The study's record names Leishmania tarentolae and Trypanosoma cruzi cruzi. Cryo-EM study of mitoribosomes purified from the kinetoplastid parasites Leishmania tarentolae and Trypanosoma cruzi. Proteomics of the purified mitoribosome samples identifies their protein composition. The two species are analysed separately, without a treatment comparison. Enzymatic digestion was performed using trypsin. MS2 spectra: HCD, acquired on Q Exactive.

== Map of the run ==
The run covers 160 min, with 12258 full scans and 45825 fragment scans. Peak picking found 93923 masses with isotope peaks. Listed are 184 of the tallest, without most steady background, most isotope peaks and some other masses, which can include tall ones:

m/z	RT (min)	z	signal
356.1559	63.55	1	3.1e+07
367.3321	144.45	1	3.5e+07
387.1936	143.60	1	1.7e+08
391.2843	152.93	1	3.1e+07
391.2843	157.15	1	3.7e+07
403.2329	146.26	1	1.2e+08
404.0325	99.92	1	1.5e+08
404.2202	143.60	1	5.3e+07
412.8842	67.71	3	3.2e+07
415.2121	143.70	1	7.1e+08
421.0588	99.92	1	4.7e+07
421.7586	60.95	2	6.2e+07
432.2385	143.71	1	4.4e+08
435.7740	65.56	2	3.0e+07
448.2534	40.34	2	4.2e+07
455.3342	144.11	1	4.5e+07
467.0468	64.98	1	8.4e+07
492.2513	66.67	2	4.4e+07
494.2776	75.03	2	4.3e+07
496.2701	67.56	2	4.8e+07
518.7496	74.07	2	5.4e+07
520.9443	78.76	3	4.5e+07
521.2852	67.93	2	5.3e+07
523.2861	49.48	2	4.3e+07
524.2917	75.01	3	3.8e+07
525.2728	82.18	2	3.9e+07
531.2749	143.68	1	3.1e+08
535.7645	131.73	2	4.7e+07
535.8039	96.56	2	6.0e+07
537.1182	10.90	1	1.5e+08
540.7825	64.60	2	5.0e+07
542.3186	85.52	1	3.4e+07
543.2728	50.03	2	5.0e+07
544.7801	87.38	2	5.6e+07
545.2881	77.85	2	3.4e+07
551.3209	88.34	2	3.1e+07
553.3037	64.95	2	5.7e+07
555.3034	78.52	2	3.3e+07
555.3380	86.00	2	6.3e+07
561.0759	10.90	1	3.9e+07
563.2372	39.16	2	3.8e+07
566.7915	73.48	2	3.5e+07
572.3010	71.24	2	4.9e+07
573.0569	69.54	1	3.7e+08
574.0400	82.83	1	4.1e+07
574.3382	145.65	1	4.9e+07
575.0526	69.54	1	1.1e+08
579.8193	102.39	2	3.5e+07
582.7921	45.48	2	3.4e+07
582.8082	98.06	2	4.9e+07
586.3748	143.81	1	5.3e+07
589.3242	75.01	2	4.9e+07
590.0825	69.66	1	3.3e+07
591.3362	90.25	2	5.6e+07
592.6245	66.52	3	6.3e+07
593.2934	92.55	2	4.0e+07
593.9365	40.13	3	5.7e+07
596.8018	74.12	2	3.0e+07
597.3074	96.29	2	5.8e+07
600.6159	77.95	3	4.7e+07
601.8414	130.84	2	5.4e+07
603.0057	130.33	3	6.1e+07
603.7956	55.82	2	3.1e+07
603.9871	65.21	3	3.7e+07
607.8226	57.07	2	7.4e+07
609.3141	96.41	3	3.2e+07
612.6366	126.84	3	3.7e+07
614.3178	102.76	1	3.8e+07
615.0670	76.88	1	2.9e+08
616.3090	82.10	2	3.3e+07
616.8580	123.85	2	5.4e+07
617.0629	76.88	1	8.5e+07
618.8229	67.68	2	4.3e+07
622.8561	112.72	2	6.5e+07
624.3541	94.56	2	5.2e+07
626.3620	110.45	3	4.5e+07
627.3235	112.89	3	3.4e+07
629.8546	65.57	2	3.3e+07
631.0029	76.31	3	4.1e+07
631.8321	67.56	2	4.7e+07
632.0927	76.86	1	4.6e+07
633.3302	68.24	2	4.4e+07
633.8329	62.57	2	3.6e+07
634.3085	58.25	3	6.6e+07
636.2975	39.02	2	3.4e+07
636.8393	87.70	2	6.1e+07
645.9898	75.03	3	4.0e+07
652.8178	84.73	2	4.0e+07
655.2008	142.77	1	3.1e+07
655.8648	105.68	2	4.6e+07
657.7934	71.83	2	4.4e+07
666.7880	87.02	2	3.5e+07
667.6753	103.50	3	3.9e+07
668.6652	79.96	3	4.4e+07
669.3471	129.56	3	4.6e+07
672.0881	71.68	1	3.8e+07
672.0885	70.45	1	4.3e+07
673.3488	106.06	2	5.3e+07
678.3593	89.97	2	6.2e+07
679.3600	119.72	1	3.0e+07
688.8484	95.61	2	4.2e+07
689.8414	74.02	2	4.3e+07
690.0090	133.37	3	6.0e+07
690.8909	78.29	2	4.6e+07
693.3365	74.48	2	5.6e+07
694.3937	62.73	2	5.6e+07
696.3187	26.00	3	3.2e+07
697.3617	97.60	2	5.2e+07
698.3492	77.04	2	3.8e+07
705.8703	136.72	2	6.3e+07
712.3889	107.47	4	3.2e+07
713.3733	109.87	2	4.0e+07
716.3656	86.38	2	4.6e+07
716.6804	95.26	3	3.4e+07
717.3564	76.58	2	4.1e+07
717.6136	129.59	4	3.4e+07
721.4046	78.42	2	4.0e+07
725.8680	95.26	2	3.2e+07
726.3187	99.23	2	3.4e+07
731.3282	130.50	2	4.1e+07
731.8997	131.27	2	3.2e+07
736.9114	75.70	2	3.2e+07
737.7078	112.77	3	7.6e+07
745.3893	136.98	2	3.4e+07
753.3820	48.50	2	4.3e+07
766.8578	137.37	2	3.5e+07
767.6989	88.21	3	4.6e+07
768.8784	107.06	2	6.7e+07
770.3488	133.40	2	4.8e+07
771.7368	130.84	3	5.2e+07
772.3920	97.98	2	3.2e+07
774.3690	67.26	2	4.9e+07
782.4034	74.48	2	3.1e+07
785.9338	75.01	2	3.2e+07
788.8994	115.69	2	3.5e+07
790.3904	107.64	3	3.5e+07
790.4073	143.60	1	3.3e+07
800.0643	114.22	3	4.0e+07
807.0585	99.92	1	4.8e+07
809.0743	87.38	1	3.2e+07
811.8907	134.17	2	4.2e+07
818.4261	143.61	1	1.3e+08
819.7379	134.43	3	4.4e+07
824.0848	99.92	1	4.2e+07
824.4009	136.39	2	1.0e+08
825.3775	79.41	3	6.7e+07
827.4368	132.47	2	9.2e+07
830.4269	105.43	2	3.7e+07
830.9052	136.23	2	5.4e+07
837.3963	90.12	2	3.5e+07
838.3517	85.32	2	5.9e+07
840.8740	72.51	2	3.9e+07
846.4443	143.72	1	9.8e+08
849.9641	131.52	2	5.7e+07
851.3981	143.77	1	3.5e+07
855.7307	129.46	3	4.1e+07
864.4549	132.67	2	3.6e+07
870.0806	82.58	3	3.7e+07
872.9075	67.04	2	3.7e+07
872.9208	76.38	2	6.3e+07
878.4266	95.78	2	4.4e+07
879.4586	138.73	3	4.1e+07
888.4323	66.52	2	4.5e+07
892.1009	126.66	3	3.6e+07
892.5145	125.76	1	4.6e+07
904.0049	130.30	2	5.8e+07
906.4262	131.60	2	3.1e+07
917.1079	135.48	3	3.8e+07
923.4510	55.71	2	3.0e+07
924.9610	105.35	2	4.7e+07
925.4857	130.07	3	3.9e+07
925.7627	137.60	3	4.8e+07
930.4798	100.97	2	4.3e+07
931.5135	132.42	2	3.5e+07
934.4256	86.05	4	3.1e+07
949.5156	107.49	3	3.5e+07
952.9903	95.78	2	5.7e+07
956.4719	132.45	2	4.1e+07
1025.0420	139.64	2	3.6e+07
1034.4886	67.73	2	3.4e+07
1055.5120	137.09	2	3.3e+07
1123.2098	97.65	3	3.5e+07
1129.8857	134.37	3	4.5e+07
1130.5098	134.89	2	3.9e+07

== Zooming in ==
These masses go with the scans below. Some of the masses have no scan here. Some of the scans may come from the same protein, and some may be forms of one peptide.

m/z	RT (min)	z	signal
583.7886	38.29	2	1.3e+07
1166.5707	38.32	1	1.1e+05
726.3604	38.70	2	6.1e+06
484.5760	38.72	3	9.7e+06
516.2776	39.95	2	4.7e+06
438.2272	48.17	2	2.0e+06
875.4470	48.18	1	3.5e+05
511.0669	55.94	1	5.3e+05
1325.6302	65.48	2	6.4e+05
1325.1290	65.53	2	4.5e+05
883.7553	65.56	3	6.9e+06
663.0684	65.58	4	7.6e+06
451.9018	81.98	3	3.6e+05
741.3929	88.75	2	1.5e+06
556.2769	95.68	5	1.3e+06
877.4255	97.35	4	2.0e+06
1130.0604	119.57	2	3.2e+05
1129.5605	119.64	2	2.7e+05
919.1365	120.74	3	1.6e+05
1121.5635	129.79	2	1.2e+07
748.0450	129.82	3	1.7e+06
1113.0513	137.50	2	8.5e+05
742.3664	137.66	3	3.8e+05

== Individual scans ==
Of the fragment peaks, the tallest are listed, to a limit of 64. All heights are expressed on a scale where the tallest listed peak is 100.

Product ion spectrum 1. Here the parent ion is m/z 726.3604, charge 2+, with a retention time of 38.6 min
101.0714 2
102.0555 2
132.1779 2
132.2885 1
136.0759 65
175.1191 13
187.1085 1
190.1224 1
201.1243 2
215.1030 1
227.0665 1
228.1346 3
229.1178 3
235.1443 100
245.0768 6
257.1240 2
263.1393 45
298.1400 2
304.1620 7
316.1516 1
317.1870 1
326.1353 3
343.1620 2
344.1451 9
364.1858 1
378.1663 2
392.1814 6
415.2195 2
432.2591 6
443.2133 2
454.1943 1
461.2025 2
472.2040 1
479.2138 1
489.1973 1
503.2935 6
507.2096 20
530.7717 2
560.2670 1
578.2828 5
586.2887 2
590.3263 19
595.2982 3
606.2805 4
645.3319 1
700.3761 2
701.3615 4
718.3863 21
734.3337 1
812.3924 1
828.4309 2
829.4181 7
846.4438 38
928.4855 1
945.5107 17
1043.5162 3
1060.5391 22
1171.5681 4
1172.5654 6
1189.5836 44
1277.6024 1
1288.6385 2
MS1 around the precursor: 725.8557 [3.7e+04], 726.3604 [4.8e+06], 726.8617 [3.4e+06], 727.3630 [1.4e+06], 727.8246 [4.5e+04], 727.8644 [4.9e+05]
Putative peptide: YVEDVQQSAKER 0.99
Protein: DUF4460 domain-containing protein (LtaPh_2619800, A0A640KJ79)
Peaks accounted for:
101.0714 → imm(Q)
102.0555 → imm(E)
136.0759 → imm(Y)
175.1191 → y1
187.1085 → int(DV-CO)
201.1243 → int(VE-CO)
215.1030 → int(DV)
227.0665 → int(ED-H2O)
228.1346 → int(VQ)
229.1178 → int(VE)
235.1443 → a2
245.0768 → int(ED)
257.1240 → int(QQ)
263.1393 → b2
304.1620 → y2
326.1353 → int(VED-H2O)
343.1620 → int(DVQ)
344.1451 → int(VED)
364.1858 → a3
392.1814 → b3
432.2591 → y3
443.2133 → int(VEDV)
472.2040 → int(EDVQ)
479.2138 → a4
489.1973 → b4-H2O
503.2935 → y4
507.2096 → b4
530.7717 → y9^2
578.2828 → a5
586.2887 → y10-H2O^2
590.3263 → y5
595.2982 → y10^2
606.2805 → b5
700.3761 → y6-H2O
701.3615 → y6-NH3
718.3863 → y6
734.3337 → b6
828.4309 → y7-H2O
829.4181 → y7-NH3
846.4438 → y7
928.4855 → y8-NH3
945.5107 → y8
1043.5162 → y9-NH3
1060.5391 → y9
1171.5681 → y10-H2O
1172.5654 → y10-NH3
1189.5836 → y10
1277.6024 → b11

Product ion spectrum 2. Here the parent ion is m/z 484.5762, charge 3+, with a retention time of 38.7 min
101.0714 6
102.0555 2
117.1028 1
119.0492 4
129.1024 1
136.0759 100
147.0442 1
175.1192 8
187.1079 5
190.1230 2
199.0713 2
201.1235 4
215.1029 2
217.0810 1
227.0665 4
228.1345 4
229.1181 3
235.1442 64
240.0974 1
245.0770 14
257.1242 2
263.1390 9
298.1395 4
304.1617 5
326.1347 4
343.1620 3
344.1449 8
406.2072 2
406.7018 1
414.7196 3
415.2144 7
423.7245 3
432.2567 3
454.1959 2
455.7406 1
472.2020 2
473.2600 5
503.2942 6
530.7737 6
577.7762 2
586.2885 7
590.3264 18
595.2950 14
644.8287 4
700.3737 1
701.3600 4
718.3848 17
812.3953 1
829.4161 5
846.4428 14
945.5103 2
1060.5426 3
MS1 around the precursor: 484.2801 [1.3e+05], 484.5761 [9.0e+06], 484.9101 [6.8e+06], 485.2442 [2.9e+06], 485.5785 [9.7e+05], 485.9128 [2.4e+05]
Same neutral mass as scan 1, in a different charge state and at about the same time. Recurring here: that scan's y4, y5, y6, y7, y8, y9, y9^2 and y10^2.
Putative peptide: YVEDVQQSAKER 0.99
Protein: DUF4460 domain-containing protein (LtaPh_2619800, A0A640KJ79)
Peaks accounted for:
101.0714 → imm(Q)
102.0555 → imm(E)
136.0759 → imm(Y)
175.1192 → y1
187.1079 → int(DV-CO)
201.1235 → int(VE-CO)
215.1029 → int(DV)
217.0810 → int(ED-CO)
227.0665 → int(ED-H2O)
228.1345 → int(VQ)
229.1181 → int(VE)
235.1442 → a2
245.0770 → int(ED)
257.1242 → int(QQ)
263.1390 → b2
304.1617 → y2
326.1347 → int(VED-H2O)
343.1620 → int(DVQ)
344.1449 → int(VED)
414.7196 → y7-H2O^2
415.2144 → y7-NH3^2
423.7245 → y7^2
432.2567 → y3
472.2020 → int(EDVQ)
473.2600 → y8^2
503.2942 → y4
530.7737 → y9^2
586.2885 → y10-H2O^2
590.3264 → y5
595.2950 → y10^2
644.8287 → y11^2
700.3737 → y6-H2O
701.3600 → y6-NH3
718.3848 → y6
829.4161 → y7-NH3
846.4428 → y7
945.5103 → y8
1060.5426 → y9

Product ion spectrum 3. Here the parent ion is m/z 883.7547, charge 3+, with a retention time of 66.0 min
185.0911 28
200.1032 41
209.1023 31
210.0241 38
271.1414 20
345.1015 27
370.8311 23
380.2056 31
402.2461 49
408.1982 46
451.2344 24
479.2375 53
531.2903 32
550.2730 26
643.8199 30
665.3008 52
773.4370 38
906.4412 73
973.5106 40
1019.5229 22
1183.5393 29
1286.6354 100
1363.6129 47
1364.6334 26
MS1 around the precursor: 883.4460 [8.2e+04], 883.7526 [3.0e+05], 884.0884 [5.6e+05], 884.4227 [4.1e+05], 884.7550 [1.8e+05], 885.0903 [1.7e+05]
Putative peptide: AQAHAADLQLNDDPSEAENKEQVR 0.99
Protein: DUF4460 domain-containing protein (LtaPh_2619800, A0A640KJ79)
Peaks accounted for:
185.0911 → int(PS)
200.1032 → b2
209.1023 → int(AH)
271.1414 → b3
345.1015 → int(NDD)
380.2056 → a4
402.2461 → y3
408.1982 → b4
479.2375 → b5
531.2903 → y4
550.2730 → b6
643.8199 → y11^2
665.3008 → b7
773.4370 → y6
906.4412 → b9
973.5106 → y8
1019.5229 → b10
1286.6354 → y11
1363.6129 → b13

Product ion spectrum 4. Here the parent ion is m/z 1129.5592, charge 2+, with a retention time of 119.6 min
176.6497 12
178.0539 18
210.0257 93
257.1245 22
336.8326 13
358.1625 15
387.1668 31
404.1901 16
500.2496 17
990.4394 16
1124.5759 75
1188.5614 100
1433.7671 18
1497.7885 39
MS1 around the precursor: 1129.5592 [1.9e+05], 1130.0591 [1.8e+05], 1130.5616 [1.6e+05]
Putative peptide: QQFLEDPLVPGTQPVSEAM[Oxidation]R 0.60
Protein: DUF4460 domain-containing protein (LtaPh_2619800, A0A640KJ79), if the peptide is right
Peaks accounted for:
257.1245 → b2
358.1625 → int(LED)
387.1668 → b3-NH3
404.1901 → b3
500.2496 → b4-NH3
1124.5759 → y11-CH4SO
1188.5614 → y11
1433.7671 → y14-CH4SO
1497.7885 → y14

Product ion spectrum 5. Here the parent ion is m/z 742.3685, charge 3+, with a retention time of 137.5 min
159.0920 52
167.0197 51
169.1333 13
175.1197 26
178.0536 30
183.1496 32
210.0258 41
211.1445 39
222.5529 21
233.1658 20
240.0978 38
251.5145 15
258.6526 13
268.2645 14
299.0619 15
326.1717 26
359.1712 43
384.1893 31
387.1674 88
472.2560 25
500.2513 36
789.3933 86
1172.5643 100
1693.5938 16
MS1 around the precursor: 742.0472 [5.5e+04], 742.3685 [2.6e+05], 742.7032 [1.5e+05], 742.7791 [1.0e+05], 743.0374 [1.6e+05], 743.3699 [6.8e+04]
Putative peptide: [Gln->pyro-Glu]-QQFLEDPLVPGTQPVSEAMR 0.90
Protein: DUF4460 domain-containing protein (LtaPh_2619800, A0A640KJ79)
Peaks accounted for:
175.1197 → y1
183.1496 → int(PL-CO)
211.1445 → int(PL)
240.0978 → b2
326.1717 → int(DPL)
359.1712 → a3
384.1893 → int(PGTQ)
387.1674 → b3
472.2560 → a4
500.2513 → b4
789.3933 → y7
1172.5643 → y11

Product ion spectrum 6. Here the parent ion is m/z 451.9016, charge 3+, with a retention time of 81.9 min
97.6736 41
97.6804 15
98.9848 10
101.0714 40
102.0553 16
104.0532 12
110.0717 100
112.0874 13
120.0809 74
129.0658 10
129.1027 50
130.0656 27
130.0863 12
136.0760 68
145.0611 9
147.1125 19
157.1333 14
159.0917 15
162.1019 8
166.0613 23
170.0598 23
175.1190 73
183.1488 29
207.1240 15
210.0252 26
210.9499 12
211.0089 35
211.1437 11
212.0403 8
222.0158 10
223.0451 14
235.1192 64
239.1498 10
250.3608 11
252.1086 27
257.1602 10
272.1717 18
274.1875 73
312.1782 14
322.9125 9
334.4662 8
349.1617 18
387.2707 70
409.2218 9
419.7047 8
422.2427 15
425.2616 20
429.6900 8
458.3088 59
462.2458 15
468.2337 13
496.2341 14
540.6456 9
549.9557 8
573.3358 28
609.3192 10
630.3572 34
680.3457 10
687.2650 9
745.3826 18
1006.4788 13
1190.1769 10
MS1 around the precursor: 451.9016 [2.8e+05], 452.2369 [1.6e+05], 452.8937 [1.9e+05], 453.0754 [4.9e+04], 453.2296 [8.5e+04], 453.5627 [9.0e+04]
Putative peptide: LPHNFDGDALVR 0.99
Protein: DUF4460 domain-containing protein (LtaPh_2619800, A0A640KJ79)
Peaks accounted for:
110.0717 → imm(H)
112.0874 → imm(R-NH3)
120.0809 → imm(F)
175.1190 → y1
183.1488 → a2
207.1240 → int(PH-CO)
211.1437 → b2
235.1192 → int(PH)
252.1086 → int(HN)
257.1602 → y2-NH3
274.1875 → y2
349.1617 → int(PHN)
387.2707 → y3
458.3088 → y4
462.2458 → b4
496.2341 → int(PHNF)
573.3358 → y5
609.3192 → b5
630.3572 → y6
745.3826 → y7

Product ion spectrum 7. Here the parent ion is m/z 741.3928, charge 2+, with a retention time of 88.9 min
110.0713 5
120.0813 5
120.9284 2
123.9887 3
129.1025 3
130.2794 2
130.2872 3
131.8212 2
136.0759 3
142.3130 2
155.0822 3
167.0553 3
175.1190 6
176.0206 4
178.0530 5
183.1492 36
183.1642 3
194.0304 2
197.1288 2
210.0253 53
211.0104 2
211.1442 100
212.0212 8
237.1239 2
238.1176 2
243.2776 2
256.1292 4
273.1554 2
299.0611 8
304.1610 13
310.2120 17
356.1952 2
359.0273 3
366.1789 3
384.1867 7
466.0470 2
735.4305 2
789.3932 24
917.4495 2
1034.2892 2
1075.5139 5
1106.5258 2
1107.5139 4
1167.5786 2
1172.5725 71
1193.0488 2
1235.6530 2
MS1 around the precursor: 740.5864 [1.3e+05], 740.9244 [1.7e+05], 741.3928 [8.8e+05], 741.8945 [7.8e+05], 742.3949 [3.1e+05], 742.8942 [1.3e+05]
Compared with scan 5, the neutral mass is about 743.31 Da lighter. Recurring here: that scan's y1, y7 and y11.
Putative peptide: PLVPGTQPVSEAMR 0.75
Protein: DUF4460 domain-containing protein (LtaPh_2619800, A0A640KJ79), if the peptide is right
Peaks accounted for:
155.0822 → int(PG)
175.1190 → y1
183.1492 → a2
197.1288 → int(VP)
211.1442 → b2
238.1176 → int(PGT-H2O)
256.1292 → int(PGT)
310.2120 → b3
384.1867 → int(PGTQ)
789.3932 → y7
917.4495 → y8
1075.5139 → y10
1172.5725 → y11

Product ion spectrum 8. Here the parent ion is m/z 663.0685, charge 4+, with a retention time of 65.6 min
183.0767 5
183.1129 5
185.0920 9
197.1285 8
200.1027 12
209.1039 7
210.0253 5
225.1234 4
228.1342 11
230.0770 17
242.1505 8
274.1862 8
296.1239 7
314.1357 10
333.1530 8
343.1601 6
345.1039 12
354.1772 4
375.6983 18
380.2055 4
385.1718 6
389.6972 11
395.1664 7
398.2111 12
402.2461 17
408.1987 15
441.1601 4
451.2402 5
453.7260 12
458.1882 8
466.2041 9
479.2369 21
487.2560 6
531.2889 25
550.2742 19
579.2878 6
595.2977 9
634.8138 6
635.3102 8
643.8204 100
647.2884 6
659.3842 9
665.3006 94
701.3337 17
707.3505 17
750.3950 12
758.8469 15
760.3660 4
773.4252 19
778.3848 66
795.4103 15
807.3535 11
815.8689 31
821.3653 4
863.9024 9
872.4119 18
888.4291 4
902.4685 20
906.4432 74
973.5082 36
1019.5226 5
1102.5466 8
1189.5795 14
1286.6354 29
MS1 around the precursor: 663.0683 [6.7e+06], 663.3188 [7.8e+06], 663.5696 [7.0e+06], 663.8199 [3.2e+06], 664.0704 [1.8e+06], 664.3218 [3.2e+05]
The same neutral mass as scan 3, in a different charge state and at about the same time. Shared peaks include that scan's b9, b10, y3, y4, y6, y8, y11 and y11^2.
Putative peptide: AQAHAADLQLNDDPSEAENKEQVR 0.99
Protein: DUF4460 domain-containing protein (LtaPh_2619800, A0A640KJ79)
Peaks accounted for:
183.0767 → b2-NH3
185.0920 → int(PS)
200.1027 → b2
209.1039 → int(AH)
228.1342 → int(LN)
230.0770 → int(ND)
242.1505 → int(LQ)
274.1862 → y2
296.1239 → int(PSE-H2O)
314.1357 → int(PSE)
333.1530 → b7^2
343.1601 → int(LND)
345.1039 → int(NDD)
380.2055 → a4
385.1718 → int(PSEA)
389.6972 → b8^2
395.1664 → int(HAAD)
402.2461 → y3
408.1987 → b4
451.2402 → a5
453.7260 → b9^2
458.1882 → int(LNDD)
479.2369 → b5
487.2560 → y8^2
531.2889 → y4
550.2742 → b6
595.2977 → y10^2
634.8138 → y11-H2O^2
635.3102 → y11-NH3^2
643.8204 → y11^2
647.2884 → b7-H2O
659.3842 → y5
665.3006 → b7
701.3337 → y12^2
758.8469 → y13^2
773.4252 → y6
778.3848 → b8
807.3535 → y14-NH3^2
815.8689 → y14^2
863.9024 → y15-NH3^2
872.4119 → y15^2
888.4291 → b9-H2O
902.4685 → y7
906.4432 → b9
973.5082 → y8
1019.5226 → b10
1102.5466 → y9
1189.5795 → y10
1286.6354 → y11

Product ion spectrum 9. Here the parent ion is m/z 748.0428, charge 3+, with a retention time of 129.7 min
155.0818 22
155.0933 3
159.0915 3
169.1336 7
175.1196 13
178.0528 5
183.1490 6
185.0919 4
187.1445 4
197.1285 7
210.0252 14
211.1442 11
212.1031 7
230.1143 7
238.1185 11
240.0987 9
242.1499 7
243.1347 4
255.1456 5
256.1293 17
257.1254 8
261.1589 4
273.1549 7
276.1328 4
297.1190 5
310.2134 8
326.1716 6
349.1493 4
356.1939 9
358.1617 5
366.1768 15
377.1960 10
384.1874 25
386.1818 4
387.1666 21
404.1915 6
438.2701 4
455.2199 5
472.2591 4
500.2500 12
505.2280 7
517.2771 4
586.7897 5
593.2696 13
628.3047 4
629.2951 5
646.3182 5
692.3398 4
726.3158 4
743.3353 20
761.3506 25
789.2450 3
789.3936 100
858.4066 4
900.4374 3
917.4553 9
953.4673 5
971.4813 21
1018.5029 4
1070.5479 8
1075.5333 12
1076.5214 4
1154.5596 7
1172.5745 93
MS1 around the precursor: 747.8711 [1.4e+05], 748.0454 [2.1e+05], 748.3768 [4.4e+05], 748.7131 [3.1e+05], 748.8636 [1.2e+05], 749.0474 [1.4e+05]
Against scan 5, the neutral mass is about 17.02 Da heavier. Recurring here: that scan's y1, y7 and y11. Moved by the same mass: scan 5's b2 to 257.1254, b3 to 404.1915, b4 to 517.2771.
Putative peptide: QQFLEDPLVPGTQPVSEAMR 0.99
Protein: DUF4460 domain-containing protein (LtaPh_2619800, A0A640KJ79)
Peaks accounted for:
155.0818 → int(PG)
169.1336 → int(VP-CO)
175.1196 → y1
183.1490 → int(PL-CO)
197.1285 → int(VP)
211.1442 → int(PL)
212.1031 → int(TQ-H2O)
230.1143 → int(TQ)
238.1185 → int(PGT-H2O)
240.0987 → b2-NH3
243.1347 → int(LE)
256.1293 → int(PGT)
257.1254 → b2
261.1589 → int(FL)
276.1328 → int(QF)
310.2134 → int(PLV)
326.1716 → int(DPL)
358.1617 → int(LED)
377.1960 → y3
384.1874 → int(PGTQ)
386.1818 → b3-H2O
387.1666 → b3-NH3
404.1915 → b3
500.2500 → b4-NH3
505.2280 → int(FLED)
517.2771 → b4
586.7897 → y11^2
593.2696 → y5
628.3047 → b5-H2O
629.2951 → b5-NH3
646.3182 → b5
692.3398 → y6
743.3353 → b6-H2O
761.3506 → b6
789.3936 → y7
858.4066 → b7
900.4374 → y8-NH3
917.4553 → y8
953.4673 → b8-H2O
971.4813 → b8
1018.5029 → y9
1070.5479 → b9
1075.5333 → y10
1154.5596 → y11-H2O
1172.5745 → y11

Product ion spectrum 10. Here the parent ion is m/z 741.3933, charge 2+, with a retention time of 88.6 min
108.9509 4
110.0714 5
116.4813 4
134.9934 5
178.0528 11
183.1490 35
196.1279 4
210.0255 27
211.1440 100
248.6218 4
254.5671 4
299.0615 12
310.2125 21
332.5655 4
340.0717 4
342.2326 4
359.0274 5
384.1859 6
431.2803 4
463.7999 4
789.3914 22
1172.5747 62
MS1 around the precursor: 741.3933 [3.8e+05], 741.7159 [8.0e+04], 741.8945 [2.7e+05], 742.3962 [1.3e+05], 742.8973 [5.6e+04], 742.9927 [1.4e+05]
Against scan 9, this peptide measures about 760.33 Da lighter. Shared peaks include scan 9's y7 and y11. Shifted by that mass: that scan's b8 to 211.1440 (b2 here), b9 to 310.2125 (b3 here).
Putative peptide: PLVPGTQPVSEAMR 0.60
Protein: DUF4460 domain-containing protein (LtaPh_2619800, A0A640KJ79), if the peptide is right
Peaks accounted for:
183.1490 → a2
211.1440 → b2
310.2125 → b3
384.1859 → int(PGTQ)
789.3914 → y7
1172.5747 → y11

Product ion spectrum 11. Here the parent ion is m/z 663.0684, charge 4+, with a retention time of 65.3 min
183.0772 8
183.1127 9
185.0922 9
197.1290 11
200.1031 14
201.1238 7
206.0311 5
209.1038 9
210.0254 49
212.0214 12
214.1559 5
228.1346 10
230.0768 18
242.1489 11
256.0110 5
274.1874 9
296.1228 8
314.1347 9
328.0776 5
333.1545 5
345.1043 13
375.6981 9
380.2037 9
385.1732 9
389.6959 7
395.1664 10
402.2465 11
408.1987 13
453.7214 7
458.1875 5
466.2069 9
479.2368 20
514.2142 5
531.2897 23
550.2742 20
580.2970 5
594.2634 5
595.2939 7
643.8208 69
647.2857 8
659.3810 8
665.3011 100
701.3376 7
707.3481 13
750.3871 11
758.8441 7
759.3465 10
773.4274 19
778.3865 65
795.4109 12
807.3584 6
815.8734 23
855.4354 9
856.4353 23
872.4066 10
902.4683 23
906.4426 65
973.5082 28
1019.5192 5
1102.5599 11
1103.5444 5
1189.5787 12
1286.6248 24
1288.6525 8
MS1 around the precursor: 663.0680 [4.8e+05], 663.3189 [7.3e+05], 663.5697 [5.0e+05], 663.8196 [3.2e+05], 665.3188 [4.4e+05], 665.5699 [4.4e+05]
Same precursor as scan 8 and at about the same time. The peaks in common include scan 8's y10, y10^2, y11, y11^2, y12^2, y13^2, y14^2 and y15^2.
Putative peptide: AQAHAADLQLNDDPSEAENKEQVR 0.99
Protein: DUF4460 domain-containing protein (LtaPh_2619800, A0A640KJ79)
Peaks accounted for:
183.0772 → b2-NH3
185.0922 → int(PS)
200.1031 → b2
209.1038 → int(AH)
214.1559 → int(LQ-CO)
228.1346 → int(LN)
230.0768 → int(ND)
242.1489 → int(LQ)
274.1874 → y2
296.1228 → int(PSE-H2O)
314.1347 → int(PSE)
333.1545 → b7^2
345.1043 → int(NDD)
380.2037 → a4
385.1732 → int(PSEA)
389.6959 → b8^2
395.1664 → int(HAAD)
402.2465 → y3
408.1987 → b4
453.7214 → b9^2
458.1875 → int(LNDD)
479.2368 → b5
514.2142 → int(PSEAE)
531.2897 → y4
550.2742 → b6
595.2939 → y10^2
643.8208 → y11^2
647.2857 → b7-H2O
659.3810 → y5
665.3011 → b7
701.3376 → y12^2
750.3871 → a8
758.8441 → y13^2
759.3465 → y13^2 M+1
773.4274 → y6
778.3865 → b8
807.3584 → y14-NH3^2
815.8734 → y14^2
872.4066 → y15^2
902.4683 → y7
906.4426 → b9
973.5082 → y8
1019.5192 → b10
1102.5599 → y9
1189.5787 → y10
1286.6248 → y11

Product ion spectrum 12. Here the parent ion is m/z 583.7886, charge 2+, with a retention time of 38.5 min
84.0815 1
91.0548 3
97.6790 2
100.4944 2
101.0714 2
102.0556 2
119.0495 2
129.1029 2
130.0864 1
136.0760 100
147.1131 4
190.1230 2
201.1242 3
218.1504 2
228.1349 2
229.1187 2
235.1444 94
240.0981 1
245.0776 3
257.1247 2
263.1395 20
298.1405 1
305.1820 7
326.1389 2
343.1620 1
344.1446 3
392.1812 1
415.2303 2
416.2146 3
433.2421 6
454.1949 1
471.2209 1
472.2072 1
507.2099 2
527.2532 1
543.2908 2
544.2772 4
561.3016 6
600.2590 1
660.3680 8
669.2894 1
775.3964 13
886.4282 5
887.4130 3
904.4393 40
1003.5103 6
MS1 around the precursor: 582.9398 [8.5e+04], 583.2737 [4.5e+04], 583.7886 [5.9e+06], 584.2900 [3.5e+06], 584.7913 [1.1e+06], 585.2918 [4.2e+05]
Compared with scan 1, the neutral mass is about 285.14 Da lighter. Shared peaks include that scan's b2, b3 and b4. Shifted by that mass: that scan's y3 to 147.1131 (y1 here), y4 to 218.1504 (y2 here), y5 to 305.1820 (y3 here), y6 to 433.2421 (y4 here), y7 to 561.3016 (y5 here).
Putative peptide: YVEDVQQSAK 0.99
Protein: DUF4460 domain-containing protein (LtaPh_2619800, A0A640KJ79)
Peaks accounted for:
84.0815 → imm(K-NH3)
101.0714 → imm(Q)
102.0556 → imm(E)
129.1029 → y1-H2O
130.0864 → y1-NH3
136.0760 → imm(Y)
147.1131 → y1
201.1242 → y2-NH3
218.1504 → y2
228.1349 → int(VQ)
229.1187 → int(VE)
235.1444 → a2
245.0776 → int(ED)
257.1247 → int(QQ)
263.1395 → b2
305.1820 → y3
343.1620 → int(DVQ)
344.1446 → int(VED)
392.1812 → b3
415.2303 → y4-H2O
416.2146 → y4-NH3
433.2421 → y4
471.2209 → int(DVQQ)
472.2072 → int(EDVQ)
507.2099 → b4
543.2908 → y5-H2O
544.2772 → y5-NH3
561.3016 → y5
660.3680 → y6
775.3964 → y7
886.4282 → y8-H2O
887.4130 → y8-NH3
904.4393 → y8
1003.5103 → y9

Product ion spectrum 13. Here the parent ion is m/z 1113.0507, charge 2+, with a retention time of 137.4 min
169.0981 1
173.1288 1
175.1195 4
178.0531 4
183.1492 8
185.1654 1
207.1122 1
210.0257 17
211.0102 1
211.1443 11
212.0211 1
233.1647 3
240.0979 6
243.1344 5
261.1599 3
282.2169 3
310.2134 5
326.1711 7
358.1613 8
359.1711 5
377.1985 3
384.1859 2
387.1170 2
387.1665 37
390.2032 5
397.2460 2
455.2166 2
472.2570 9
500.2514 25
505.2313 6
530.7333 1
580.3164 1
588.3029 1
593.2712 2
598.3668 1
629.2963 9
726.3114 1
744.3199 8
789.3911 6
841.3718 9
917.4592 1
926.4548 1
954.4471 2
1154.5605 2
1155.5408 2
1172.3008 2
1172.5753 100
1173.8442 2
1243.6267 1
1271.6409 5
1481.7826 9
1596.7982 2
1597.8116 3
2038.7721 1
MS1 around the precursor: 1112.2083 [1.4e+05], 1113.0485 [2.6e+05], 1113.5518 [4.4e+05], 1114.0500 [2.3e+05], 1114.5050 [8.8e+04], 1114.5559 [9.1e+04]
The same neutral mass as scan 5, in a different charge state and at about the same time. The peaks in common include that scan's b2, b3, b4, y1, y7 and y11.
Putative peptide: [Gln->pyro-Glu]-QQFLEDPLVPGTQPVSEAMR 0.99
Protein: DUF4460 domain-containing protein (LtaPh_2619800, A0A640KJ79)
Peaks accounted for:
175.1195 → y1
183.1492 → int(PL-CO)
211.1443 → int(PL)
233.1647 → int(FL-CO)
240.0979 → b2
243.1344 → int(LE)
261.1599 → int(FL)
310.2134 → int(PLV)
326.1711 → int(DPL)
358.1613 → int(LED)
359.1711 → a3
377.1985 → y3
384.1859 → int(PGTQ)
387.1665 → b3
390.2032 → int(FLE)
455.2166 → int(LEDP)
472.2570 → a4
500.2514 → b4
505.2313 → int(FLED)
593.2712 → y5
629.2963 → b5
726.3114 → b6-H2O
744.3199 → b6
789.3911 → y7
841.3718 → b7
917.4592 → y8
954.4471 → b8
1154.5605 → y11-H2O
1155.5408 → y11-NH3
1172.5753 → y11
1271.6409 → y12
1481.7826 → y14
1596.7982 → y15
1597.8116 → y15 M+1

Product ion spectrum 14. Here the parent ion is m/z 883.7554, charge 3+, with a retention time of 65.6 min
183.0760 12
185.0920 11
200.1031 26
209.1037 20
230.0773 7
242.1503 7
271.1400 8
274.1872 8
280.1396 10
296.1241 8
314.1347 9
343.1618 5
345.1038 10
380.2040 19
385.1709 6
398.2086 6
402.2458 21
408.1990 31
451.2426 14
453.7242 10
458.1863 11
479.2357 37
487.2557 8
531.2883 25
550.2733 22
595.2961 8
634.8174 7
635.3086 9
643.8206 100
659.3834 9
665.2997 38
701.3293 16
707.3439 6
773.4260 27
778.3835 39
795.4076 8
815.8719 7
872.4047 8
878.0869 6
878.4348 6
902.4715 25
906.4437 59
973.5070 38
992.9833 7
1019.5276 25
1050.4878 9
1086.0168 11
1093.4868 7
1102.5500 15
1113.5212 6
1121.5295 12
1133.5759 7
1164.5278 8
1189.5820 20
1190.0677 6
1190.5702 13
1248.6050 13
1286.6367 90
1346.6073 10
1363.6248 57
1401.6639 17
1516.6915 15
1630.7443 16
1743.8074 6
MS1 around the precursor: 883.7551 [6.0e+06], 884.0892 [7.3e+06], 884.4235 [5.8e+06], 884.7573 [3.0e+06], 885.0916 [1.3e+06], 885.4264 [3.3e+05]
Same neutral mass as scan 11, in a different charge state and at about the same time. Shared peaks include scan 11's y9, y10, y10^2, y11, y11^2, y12^2, y14^2 and y15^2.
Putative peptide: AQAHAADLQLNDDPSEAENKEQVR 0.99
Protein: DUF4460 domain-containing protein (LtaPh_2619800, A0A640KJ79)
Peaks accounted for:
183.0760 → b2-NH3
185.0920 → int(PS)
200.1031 → b2
209.1037 → int(AH)
230.0773 → int(ND)
242.1503 → int(LQ)
271.1400 → b3
274.1872 → y2
280.1396 → int(AHA)
296.1241 → int(PSE-H2O)
314.1347 → int(PSE)
343.1618 → int(LND)
345.1038 → int(NDD)
380.2040 → a4
385.1709 → int(PSEA)
402.2458 → y3
408.1990 → b4
451.2426 → a5
453.7242 → b9^2
458.1863 → int(LNDD)
479.2357 → b5
487.2557 → y8^2
531.2883 → y4
550.2733 → b6
595.2961 → y10^2
634.8174 → y11-H2O^2
635.3086 → y11-NH3^2
643.8206 → y11^2
659.3834 → y5
665.2997 → b7
701.3293 → y12^2
773.4260 → y6
778.3835 → b8
815.8719 → y14^2
872.4047 → y15^2
878.0869 → precursor-NH3^3
902.4715 → y7
906.4437 → b9
973.5070 → y8
992.9833 → y17^2
1019.5276 → b10
1050.4878 → y18^2
1086.0168 → y19^2
1102.5500 → y9
1121.5295 → y20^2
1133.5759 → b11
1189.5820 → y10
1190.0677 → y21^2
1190.5702 → y21^2 M+1
1248.6050 → b12
1286.6367 → y11
1346.6073 → b13-NH3
1363.6248 → b13
1401.6639 → y12
1516.6915 → y13
1630.7443 → y14
1743.8074 → y15

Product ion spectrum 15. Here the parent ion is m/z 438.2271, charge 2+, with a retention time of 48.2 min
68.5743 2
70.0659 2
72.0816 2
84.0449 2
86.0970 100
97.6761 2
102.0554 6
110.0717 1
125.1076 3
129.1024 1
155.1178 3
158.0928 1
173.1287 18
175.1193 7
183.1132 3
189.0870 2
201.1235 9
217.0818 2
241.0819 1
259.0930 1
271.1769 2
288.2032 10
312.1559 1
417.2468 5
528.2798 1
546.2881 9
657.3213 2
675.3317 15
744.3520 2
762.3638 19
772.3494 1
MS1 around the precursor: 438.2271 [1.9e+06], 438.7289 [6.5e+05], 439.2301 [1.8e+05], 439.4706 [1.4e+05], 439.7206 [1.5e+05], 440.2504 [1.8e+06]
Putative peptide: LSEEELR 0.99
Protein: DUF4460 domain-containing protein (LtaPh_2619800, A0A640KJ79)
Peaks accounted for:
84.0449 → imm(E-H2O)
86.0970 → imm(L/I)
102.0554 → imm(E)
158.0928 → y1-NH3
173.1287 → a2
175.1193 → y1
183.1132 → b2-H2O
189.0870 → int(SE-CO)
201.1235 → b2
217.0818 → int(SE)
241.0819 → int(EE-H2O)
259.0930 → int(EE)
271.1769 → y2-NH3
288.2032 → y2
312.1559 → b3-H2O
417.2468 → y3
528.2798 → y4-H2O
546.2881 → y4
657.3213 → y5-H2O
675.3317 → y5
744.3520 → y6-H2O
762.3638 → y6

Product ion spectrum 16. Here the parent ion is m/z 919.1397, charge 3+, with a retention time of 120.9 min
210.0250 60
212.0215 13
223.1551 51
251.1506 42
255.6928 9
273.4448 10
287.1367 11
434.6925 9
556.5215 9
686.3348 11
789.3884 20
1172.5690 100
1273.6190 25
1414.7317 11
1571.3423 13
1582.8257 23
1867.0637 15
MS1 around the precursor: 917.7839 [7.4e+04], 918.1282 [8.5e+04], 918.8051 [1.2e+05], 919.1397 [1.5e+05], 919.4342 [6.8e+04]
Putative peptide: EQVRQQFLEDPLVPGTQPVSEAMR at M+1 0.60
Protein: DUF4460 domain-containing protein (LtaPh_2619800, A0A640KJ79), if the peptide is right
Peaks accounted for:
287.1367 → int(GTQ)
789.3884 → y7
1172.5690 → y11
1273.6190 → b10
1582.8257 → b13

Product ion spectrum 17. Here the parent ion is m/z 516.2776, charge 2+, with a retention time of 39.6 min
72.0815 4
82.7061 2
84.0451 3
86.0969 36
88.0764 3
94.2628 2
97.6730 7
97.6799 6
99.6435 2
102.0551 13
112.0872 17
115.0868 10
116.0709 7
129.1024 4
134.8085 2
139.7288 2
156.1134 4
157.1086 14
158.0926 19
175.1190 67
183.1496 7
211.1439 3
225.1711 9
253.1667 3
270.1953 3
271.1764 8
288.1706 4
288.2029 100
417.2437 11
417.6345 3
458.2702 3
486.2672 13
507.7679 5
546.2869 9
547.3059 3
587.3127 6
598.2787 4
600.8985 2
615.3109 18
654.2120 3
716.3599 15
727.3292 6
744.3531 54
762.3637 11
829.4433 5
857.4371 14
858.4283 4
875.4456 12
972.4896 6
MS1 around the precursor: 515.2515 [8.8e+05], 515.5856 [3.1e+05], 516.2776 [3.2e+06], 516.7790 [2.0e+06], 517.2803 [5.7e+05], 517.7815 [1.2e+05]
Against scan 15, the neutral mass is about 156.10 Da heavier. Recurring here: scan 15's y1, y2, y3, y4 and y6.
Putative peptide: RLSEEELR 0.99
Protein: DUF4460 domain-containing protein (LtaPh_2619800, A0A640KJ79)
Peaks accounted for:
84.0451 → imm(E-H2O)
86.0969 → imm(L/I)
102.0551 → imm(E)
112.0872 → imm(R-NH3)
157.1086 → y1-H2O
158.0926 → y1-NH3
175.1190 → y1
253.1667 → b2-NH3
270.1953 → b2
271.1764 → y2-NH3
288.2029 → y2
417.2437 → y3
458.2702 → a4
486.2672 → b4
507.7679 → precursor-NH3^2
546.2869 → y4
587.3127 → a5
598.2787 → b5-NH3
615.3109 → b5
716.3599 → a6
727.3292 → b6-NH3
744.3531 → b6
762.3637 → y6
829.4433 → a7
857.4371 → b7
858.4283 → y7-NH3
875.4456 → y7

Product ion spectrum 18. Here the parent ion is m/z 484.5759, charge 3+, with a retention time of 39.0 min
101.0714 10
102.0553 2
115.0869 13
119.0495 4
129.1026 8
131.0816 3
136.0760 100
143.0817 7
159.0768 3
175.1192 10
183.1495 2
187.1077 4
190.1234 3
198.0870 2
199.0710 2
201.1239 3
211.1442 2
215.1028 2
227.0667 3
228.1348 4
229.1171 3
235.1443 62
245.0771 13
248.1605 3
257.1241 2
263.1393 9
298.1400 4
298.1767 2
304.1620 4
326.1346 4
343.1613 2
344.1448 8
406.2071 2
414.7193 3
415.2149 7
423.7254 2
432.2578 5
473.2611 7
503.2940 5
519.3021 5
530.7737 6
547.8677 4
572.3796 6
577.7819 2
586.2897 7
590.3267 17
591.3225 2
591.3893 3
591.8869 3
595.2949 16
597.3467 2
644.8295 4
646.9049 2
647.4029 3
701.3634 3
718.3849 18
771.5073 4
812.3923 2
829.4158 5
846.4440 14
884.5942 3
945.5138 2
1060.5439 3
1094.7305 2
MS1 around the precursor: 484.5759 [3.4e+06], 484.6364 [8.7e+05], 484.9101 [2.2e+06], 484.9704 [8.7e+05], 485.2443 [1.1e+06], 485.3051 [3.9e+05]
Same neutral mass as scan 1, in a different charge state and at about the same time. The peaks in common include that scan's y4, y5, y6, y7, y8, y9, y9^2 and y10^2.
Putative peptide: YVEDVQQSAKER 0.99
Protein: DUF4460 domain-containing protein (LtaPh_2619800, A0A640KJ79)
Peaks accounted for:
101.0714 → imm(Q)
102.0553 → imm(E)
131.0816 → int(SA-CO)
136.0760 → imm(Y)
159.0768 → int(SA)
175.1192 → y1
187.1077 → int(DV-CO)
201.1239 → int(VE-CO)
215.1028 → int(DV)
227.0667 → int(ED-H2O)
228.1348 → int(VQ)
229.1171 → int(VE)
235.1443 → a2
245.0771 → int(ED)
257.1241 → int(QQ)
263.1393 → b2
304.1620 → y2
326.1346 → int(VED-H2O)
343.1613 → int(DVQ)
344.1448 → int(VED)
414.7193 → y7-H2O^2
415.2149 → y7-NH3^2
423.7254 → y7^2
432.2578 → y3
473.2611 → y8^2
503.2940 → y4
530.7737 → y9^2
586.2897 → y10-H2O^2
590.3267 → y5
595.2949 → y10^2
644.8295 → y11^2
701.3634 → y6-NH3
718.3849 → y6
829.4158 → y7-NH3
846.4440 → y7
945.5138 → y8
1060.5439 → y9
Another precursor seems to contribute: AAQSPLLAKPVKTK [z=3] - b2 143.0817, y2 248.1605, y5 572.3796, y7 771.5073, y8 884.5942, y10 1094.7305

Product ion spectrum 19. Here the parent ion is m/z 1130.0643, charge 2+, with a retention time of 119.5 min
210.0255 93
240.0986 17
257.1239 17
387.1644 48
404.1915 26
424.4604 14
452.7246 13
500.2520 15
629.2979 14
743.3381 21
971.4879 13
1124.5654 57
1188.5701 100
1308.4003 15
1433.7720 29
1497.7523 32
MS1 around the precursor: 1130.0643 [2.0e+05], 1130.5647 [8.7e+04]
Putative peptide: QQFLEDPLVPGTQPVSEAM[Oxidation]R at M+1 0.90
Protein: DUF4460 domain-containing protein (LtaPh_2619800, A0A640KJ79)
Peaks accounted for:
240.0986 → b2-NH3
257.1239 → b2
387.1644 → b3-NH3
404.1915 → b3
500.2520 → b4-NH3
629.2979 → b5-NH3
743.3381 → b6-H2O
971.4879 → b8
1124.5654 → y11-CH4SO
1188.5701 → y11
1433.7720 → y14-CH4SO
1497.7523 → y14

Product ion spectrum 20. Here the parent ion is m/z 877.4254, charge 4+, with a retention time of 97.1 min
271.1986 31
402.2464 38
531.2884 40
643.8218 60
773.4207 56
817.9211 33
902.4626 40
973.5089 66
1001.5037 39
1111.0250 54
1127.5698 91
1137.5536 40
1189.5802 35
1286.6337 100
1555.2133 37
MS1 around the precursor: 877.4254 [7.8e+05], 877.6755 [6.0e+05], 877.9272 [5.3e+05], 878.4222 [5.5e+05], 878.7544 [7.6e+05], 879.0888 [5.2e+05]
Putative peptide: LSEEELRAQAHAADLQLNDDPSEAENKEQVR at M+1 0.65; or LSEEELRAQAHAADLQLN[Deamidated]DDPSEAENKEQVR 0.20
Either deamidation, or the instrument picked a heavier isotope.
Protein: DUF4460 domain-containing protein (LtaPh_2619800, A0A640KJ79)
Peaks accounted for (top candidate):
402.2464 → y3
531.2884 → y4
643.8218 → y11^2
773.4207 → y6
902.4626 → y7
973.5089 → y8
1127.5698 → b10
1189.5802 → y10
1286.6337 → y11

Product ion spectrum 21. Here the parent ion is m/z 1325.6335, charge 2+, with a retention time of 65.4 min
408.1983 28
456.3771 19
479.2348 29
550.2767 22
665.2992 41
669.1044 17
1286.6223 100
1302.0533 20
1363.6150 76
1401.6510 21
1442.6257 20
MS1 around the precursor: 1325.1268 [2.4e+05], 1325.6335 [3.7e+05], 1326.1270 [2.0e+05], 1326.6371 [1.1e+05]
Putative peptide: AQAHAADLQLNDDPSEAENKEQVR at M+1 0.90
Protein: DUF4460 domain-containing protein (LtaPh_2619800, A0A640KJ79)
Peaks accounted for:
408.1983 → b4
479.2348 → b5
550.2767 → b6
665.2992 → b7
1286.6223 → y11
1363.6150 → b13
1401.6510 → y12

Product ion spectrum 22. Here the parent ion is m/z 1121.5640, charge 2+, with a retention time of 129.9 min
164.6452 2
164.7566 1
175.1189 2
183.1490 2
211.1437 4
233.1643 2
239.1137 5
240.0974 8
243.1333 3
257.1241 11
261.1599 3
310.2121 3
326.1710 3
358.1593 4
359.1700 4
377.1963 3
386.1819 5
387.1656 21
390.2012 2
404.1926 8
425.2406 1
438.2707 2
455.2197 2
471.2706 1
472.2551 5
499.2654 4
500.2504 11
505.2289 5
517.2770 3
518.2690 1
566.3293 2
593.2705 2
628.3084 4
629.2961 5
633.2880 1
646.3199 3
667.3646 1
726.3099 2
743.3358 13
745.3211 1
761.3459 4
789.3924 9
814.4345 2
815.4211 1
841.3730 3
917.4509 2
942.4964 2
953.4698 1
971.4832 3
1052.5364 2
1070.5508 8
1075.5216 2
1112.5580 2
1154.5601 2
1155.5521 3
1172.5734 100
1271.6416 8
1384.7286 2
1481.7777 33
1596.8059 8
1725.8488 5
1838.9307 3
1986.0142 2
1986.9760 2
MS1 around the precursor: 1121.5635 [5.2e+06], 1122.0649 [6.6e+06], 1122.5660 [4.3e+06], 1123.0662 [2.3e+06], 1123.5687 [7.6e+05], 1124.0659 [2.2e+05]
Same neutral mass as scan 9, in a different charge state and at about the same time. Recurring here: that scan's b9, y1, y3, y5, y7, y8, y10 and y11.
Putative peptide: QQFLEDPLVPGTQPVSEAMR 0.99
Protein: DUF4460 domain-containing protein (LtaPh_2619800, A0A640KJ79)
Peaks accounted for:
175.1189 → y1
183.1490 → int(PL-CO)
211.1437 → int(PL)
233.1643 → int(FL-CO)
239.1137 → b2-H2O
240.0974 → b2-NH3
243.1333 → int(LE)
257.1241 → b2
261.1599 → int(FL)
310.2121 → int(PLV)
326.1710 → int(DPL)
358.1593 → int(LED)
377.1963 → y3
386.1819 → b3-H2O
387.1656 → b3-NH3
390.2012 → int(FLE)
404.1926 → b3
425.2406 → int(DPLV)
499.2654 → b4-H2O
500.2504 → b4-NH3
505.2289 → int(FLED)
517.2770 → b4
593.2705 → y5
628.3084 → b5-H2O
629.2961 → b5-NH3
646.3199 → b5
743.3358 → b6-H2O
761.3459 → b6
789.3924 → y7
841.3730 → b7-NH3
917.4509 → y8
953.4698 → b8-H2O
971.4832 → b8
1052.5364 → b9-H2O
1070.5508 → b9
1075.5216 → y10
1112.5580 → precursor-H2O^2
1154.5601 → y11-H2O
1155.5521 → y11-NH3
1172.5734 → y11
1271.6416 → y12
1384.7286 → y13
1481.7777 → y14
1596.8059 → y15
1725.8488 → y16
1838.9307 → y17
1986.0142 → y18

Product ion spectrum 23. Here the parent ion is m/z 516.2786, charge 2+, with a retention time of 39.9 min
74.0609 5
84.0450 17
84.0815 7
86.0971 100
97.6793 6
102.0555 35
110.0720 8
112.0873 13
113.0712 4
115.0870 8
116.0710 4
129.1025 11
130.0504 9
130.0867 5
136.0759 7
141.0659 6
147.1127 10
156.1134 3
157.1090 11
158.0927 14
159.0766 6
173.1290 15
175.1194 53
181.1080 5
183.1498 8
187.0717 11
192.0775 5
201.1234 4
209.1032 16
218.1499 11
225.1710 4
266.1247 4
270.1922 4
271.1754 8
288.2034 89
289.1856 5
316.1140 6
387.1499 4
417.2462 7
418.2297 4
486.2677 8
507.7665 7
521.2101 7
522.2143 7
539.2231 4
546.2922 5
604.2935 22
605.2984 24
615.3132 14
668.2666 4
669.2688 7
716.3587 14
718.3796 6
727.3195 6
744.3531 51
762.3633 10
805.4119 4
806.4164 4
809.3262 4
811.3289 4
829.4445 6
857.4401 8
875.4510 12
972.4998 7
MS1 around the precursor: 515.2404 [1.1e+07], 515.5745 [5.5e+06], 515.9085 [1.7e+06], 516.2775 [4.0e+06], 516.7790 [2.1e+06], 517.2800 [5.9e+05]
The same precursor as scan 17 and at about the same time. Recurring here: scan 17's b6, b7, y1, y2, y3, y4, y6 and y7.
Putative peptide: RLSEEELR 0.99
Protein: DUF4460 domain-containing protein (LtaPh_2619800, A0A640KJ79)
Peaks accounted for:
84.0450 → imm(E-H2O)
86.0971 → imm(L/I)
102.0555 → imm(E)
112.0873 → imm(R-NH3)
157.1090 → y1-H2O
158.0927 → y1-NH3
173.1290 → int(LS-CO)
175.1194 → y1
201.1234 → int(LS)
270.1922 → b2
271.1754 → y2-NH3
288.2034 → y2
417.2462 → y3
486.2677 → b4
507.7665 → precursor-NH3^2
546.2922 → y4
615.3132 → b5
716.3587 → a6
727.3195 → b6-NH3
744.3531 → b6
762.3633 → y6
829.4445 → a7
857.4401 → b7
875.4510 → y7
Another precursor seems to contribute: AHGDGTEASLGEEAAK [z=3] - y1 147.1127, b2 209.1032, y2 218.1499, b3 266.1247, y3 289.1856, y4 418.2297, b6 539.2231, y6 604.2935, b7 668.2666

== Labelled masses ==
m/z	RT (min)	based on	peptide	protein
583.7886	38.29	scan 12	YVEDVQQSAK	DUF4460 domain-containing protein (A0A640KJ79)
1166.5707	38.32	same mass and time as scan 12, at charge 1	YVEDVQQSAK	DUF4460 domain-containing protein (A0A640KJ79)
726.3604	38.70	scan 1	YVEDVQQSAKER	DUF4460 domain-containing protein (A0A640KJ79)
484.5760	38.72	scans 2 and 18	YVEDVQQSAKER	DUF4460 domain-containing protein (A0A640KJ79)
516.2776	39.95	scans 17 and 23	RLSEEELR	DUF4460 domain-containing protein (A0A640KJ79)
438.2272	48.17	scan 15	LSEEELR	DUF4460 domain-containing protein (A0A640KJ79)
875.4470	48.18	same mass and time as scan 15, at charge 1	LSEEELR	DUF4460 domain-containing protein (A0A640KJ79)
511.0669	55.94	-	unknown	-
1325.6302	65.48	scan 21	AQAHAADLQLNDDPSEAENKEQVR at M+1	DUF4460 domain-containing protein (A0A640KJ79)
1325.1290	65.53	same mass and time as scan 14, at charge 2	AQAHAADLQLNDDPSEAENKEQVR	DUF4460 domain-containing protein (A0A640KJ79)
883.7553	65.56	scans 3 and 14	AQAHAADLQLNDDPSEAENKEQVR	DUF4460 domain-containing protein (A0A640KJ79)
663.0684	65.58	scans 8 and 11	AQAHAADLQLNDDPSEAENKEQVR	DUF4460 domain-containing protein (A0A640KJ79)
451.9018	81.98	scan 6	LPHNFDGDALVR	DUF4460 domain-containing protein (A0A640KJ79)
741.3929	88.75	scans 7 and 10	PLVPGTQPVSEAMR (uncertain)	DUF4460 domain-containing protein (A0A640KJ79), if the peptide is right
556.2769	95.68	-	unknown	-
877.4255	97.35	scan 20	LSEEELRAQAHAADLQLNDDPSEAENKEQVR at M+1 (uncertain)	DUF4460 domain-containing protein (A0A640KJ79)
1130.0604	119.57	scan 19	QQFLEDPLVPGTQPVSEAM[Oxidation]R at M+1	DUF4460 domain-containing protein (A0A640KJ79)
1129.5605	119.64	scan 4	QQFLEDPLVPGTQPVSEAM[Oxidation]R (uncertain)	DUF4460 domain-containing protein (A0A640KJ79), if the peptide is right
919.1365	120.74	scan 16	EQVRQQFLEDPLVPGTQPVSEAMR at M+1 (uncertain)	DUF4460 domain-containing protein (A0A640KJ79), if the peptide is right
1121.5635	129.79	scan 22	QQFLEDPLVPGTQPVSEAMR	DUF4460 domain-containing protein (A0A640KJ79)
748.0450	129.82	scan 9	QQFLEDPLVPGTQPVSEAMR	DUF4460 domain-containing protein (A0A640KJ79)
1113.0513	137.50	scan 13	[Gln->pyro-Glu]-QQFLEDPLVPGTQPVSEAMR	DUF4460 domain-containing protein (A0A640KJ79)
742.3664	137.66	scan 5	[Gln->pyro-Glu]-QQFLEDPLVPGTQPVSEAMR	DUF4460 domain-containing protein (A0A640KJ79)

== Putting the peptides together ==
- Scans 1, 2, 3, 5, 6, 8, 9, 11, 12, 13, 14, 15, 17, 18, 19, 20, 21, 22 and 23: 8 peptides of DUF4460 domain-containing protein (LtaPh_2619800, A0A640KJ79). These scans cover residues 517-540 and 553-604 of its 739 residues. Scans 4, 7, 10 and 16 may belong here too.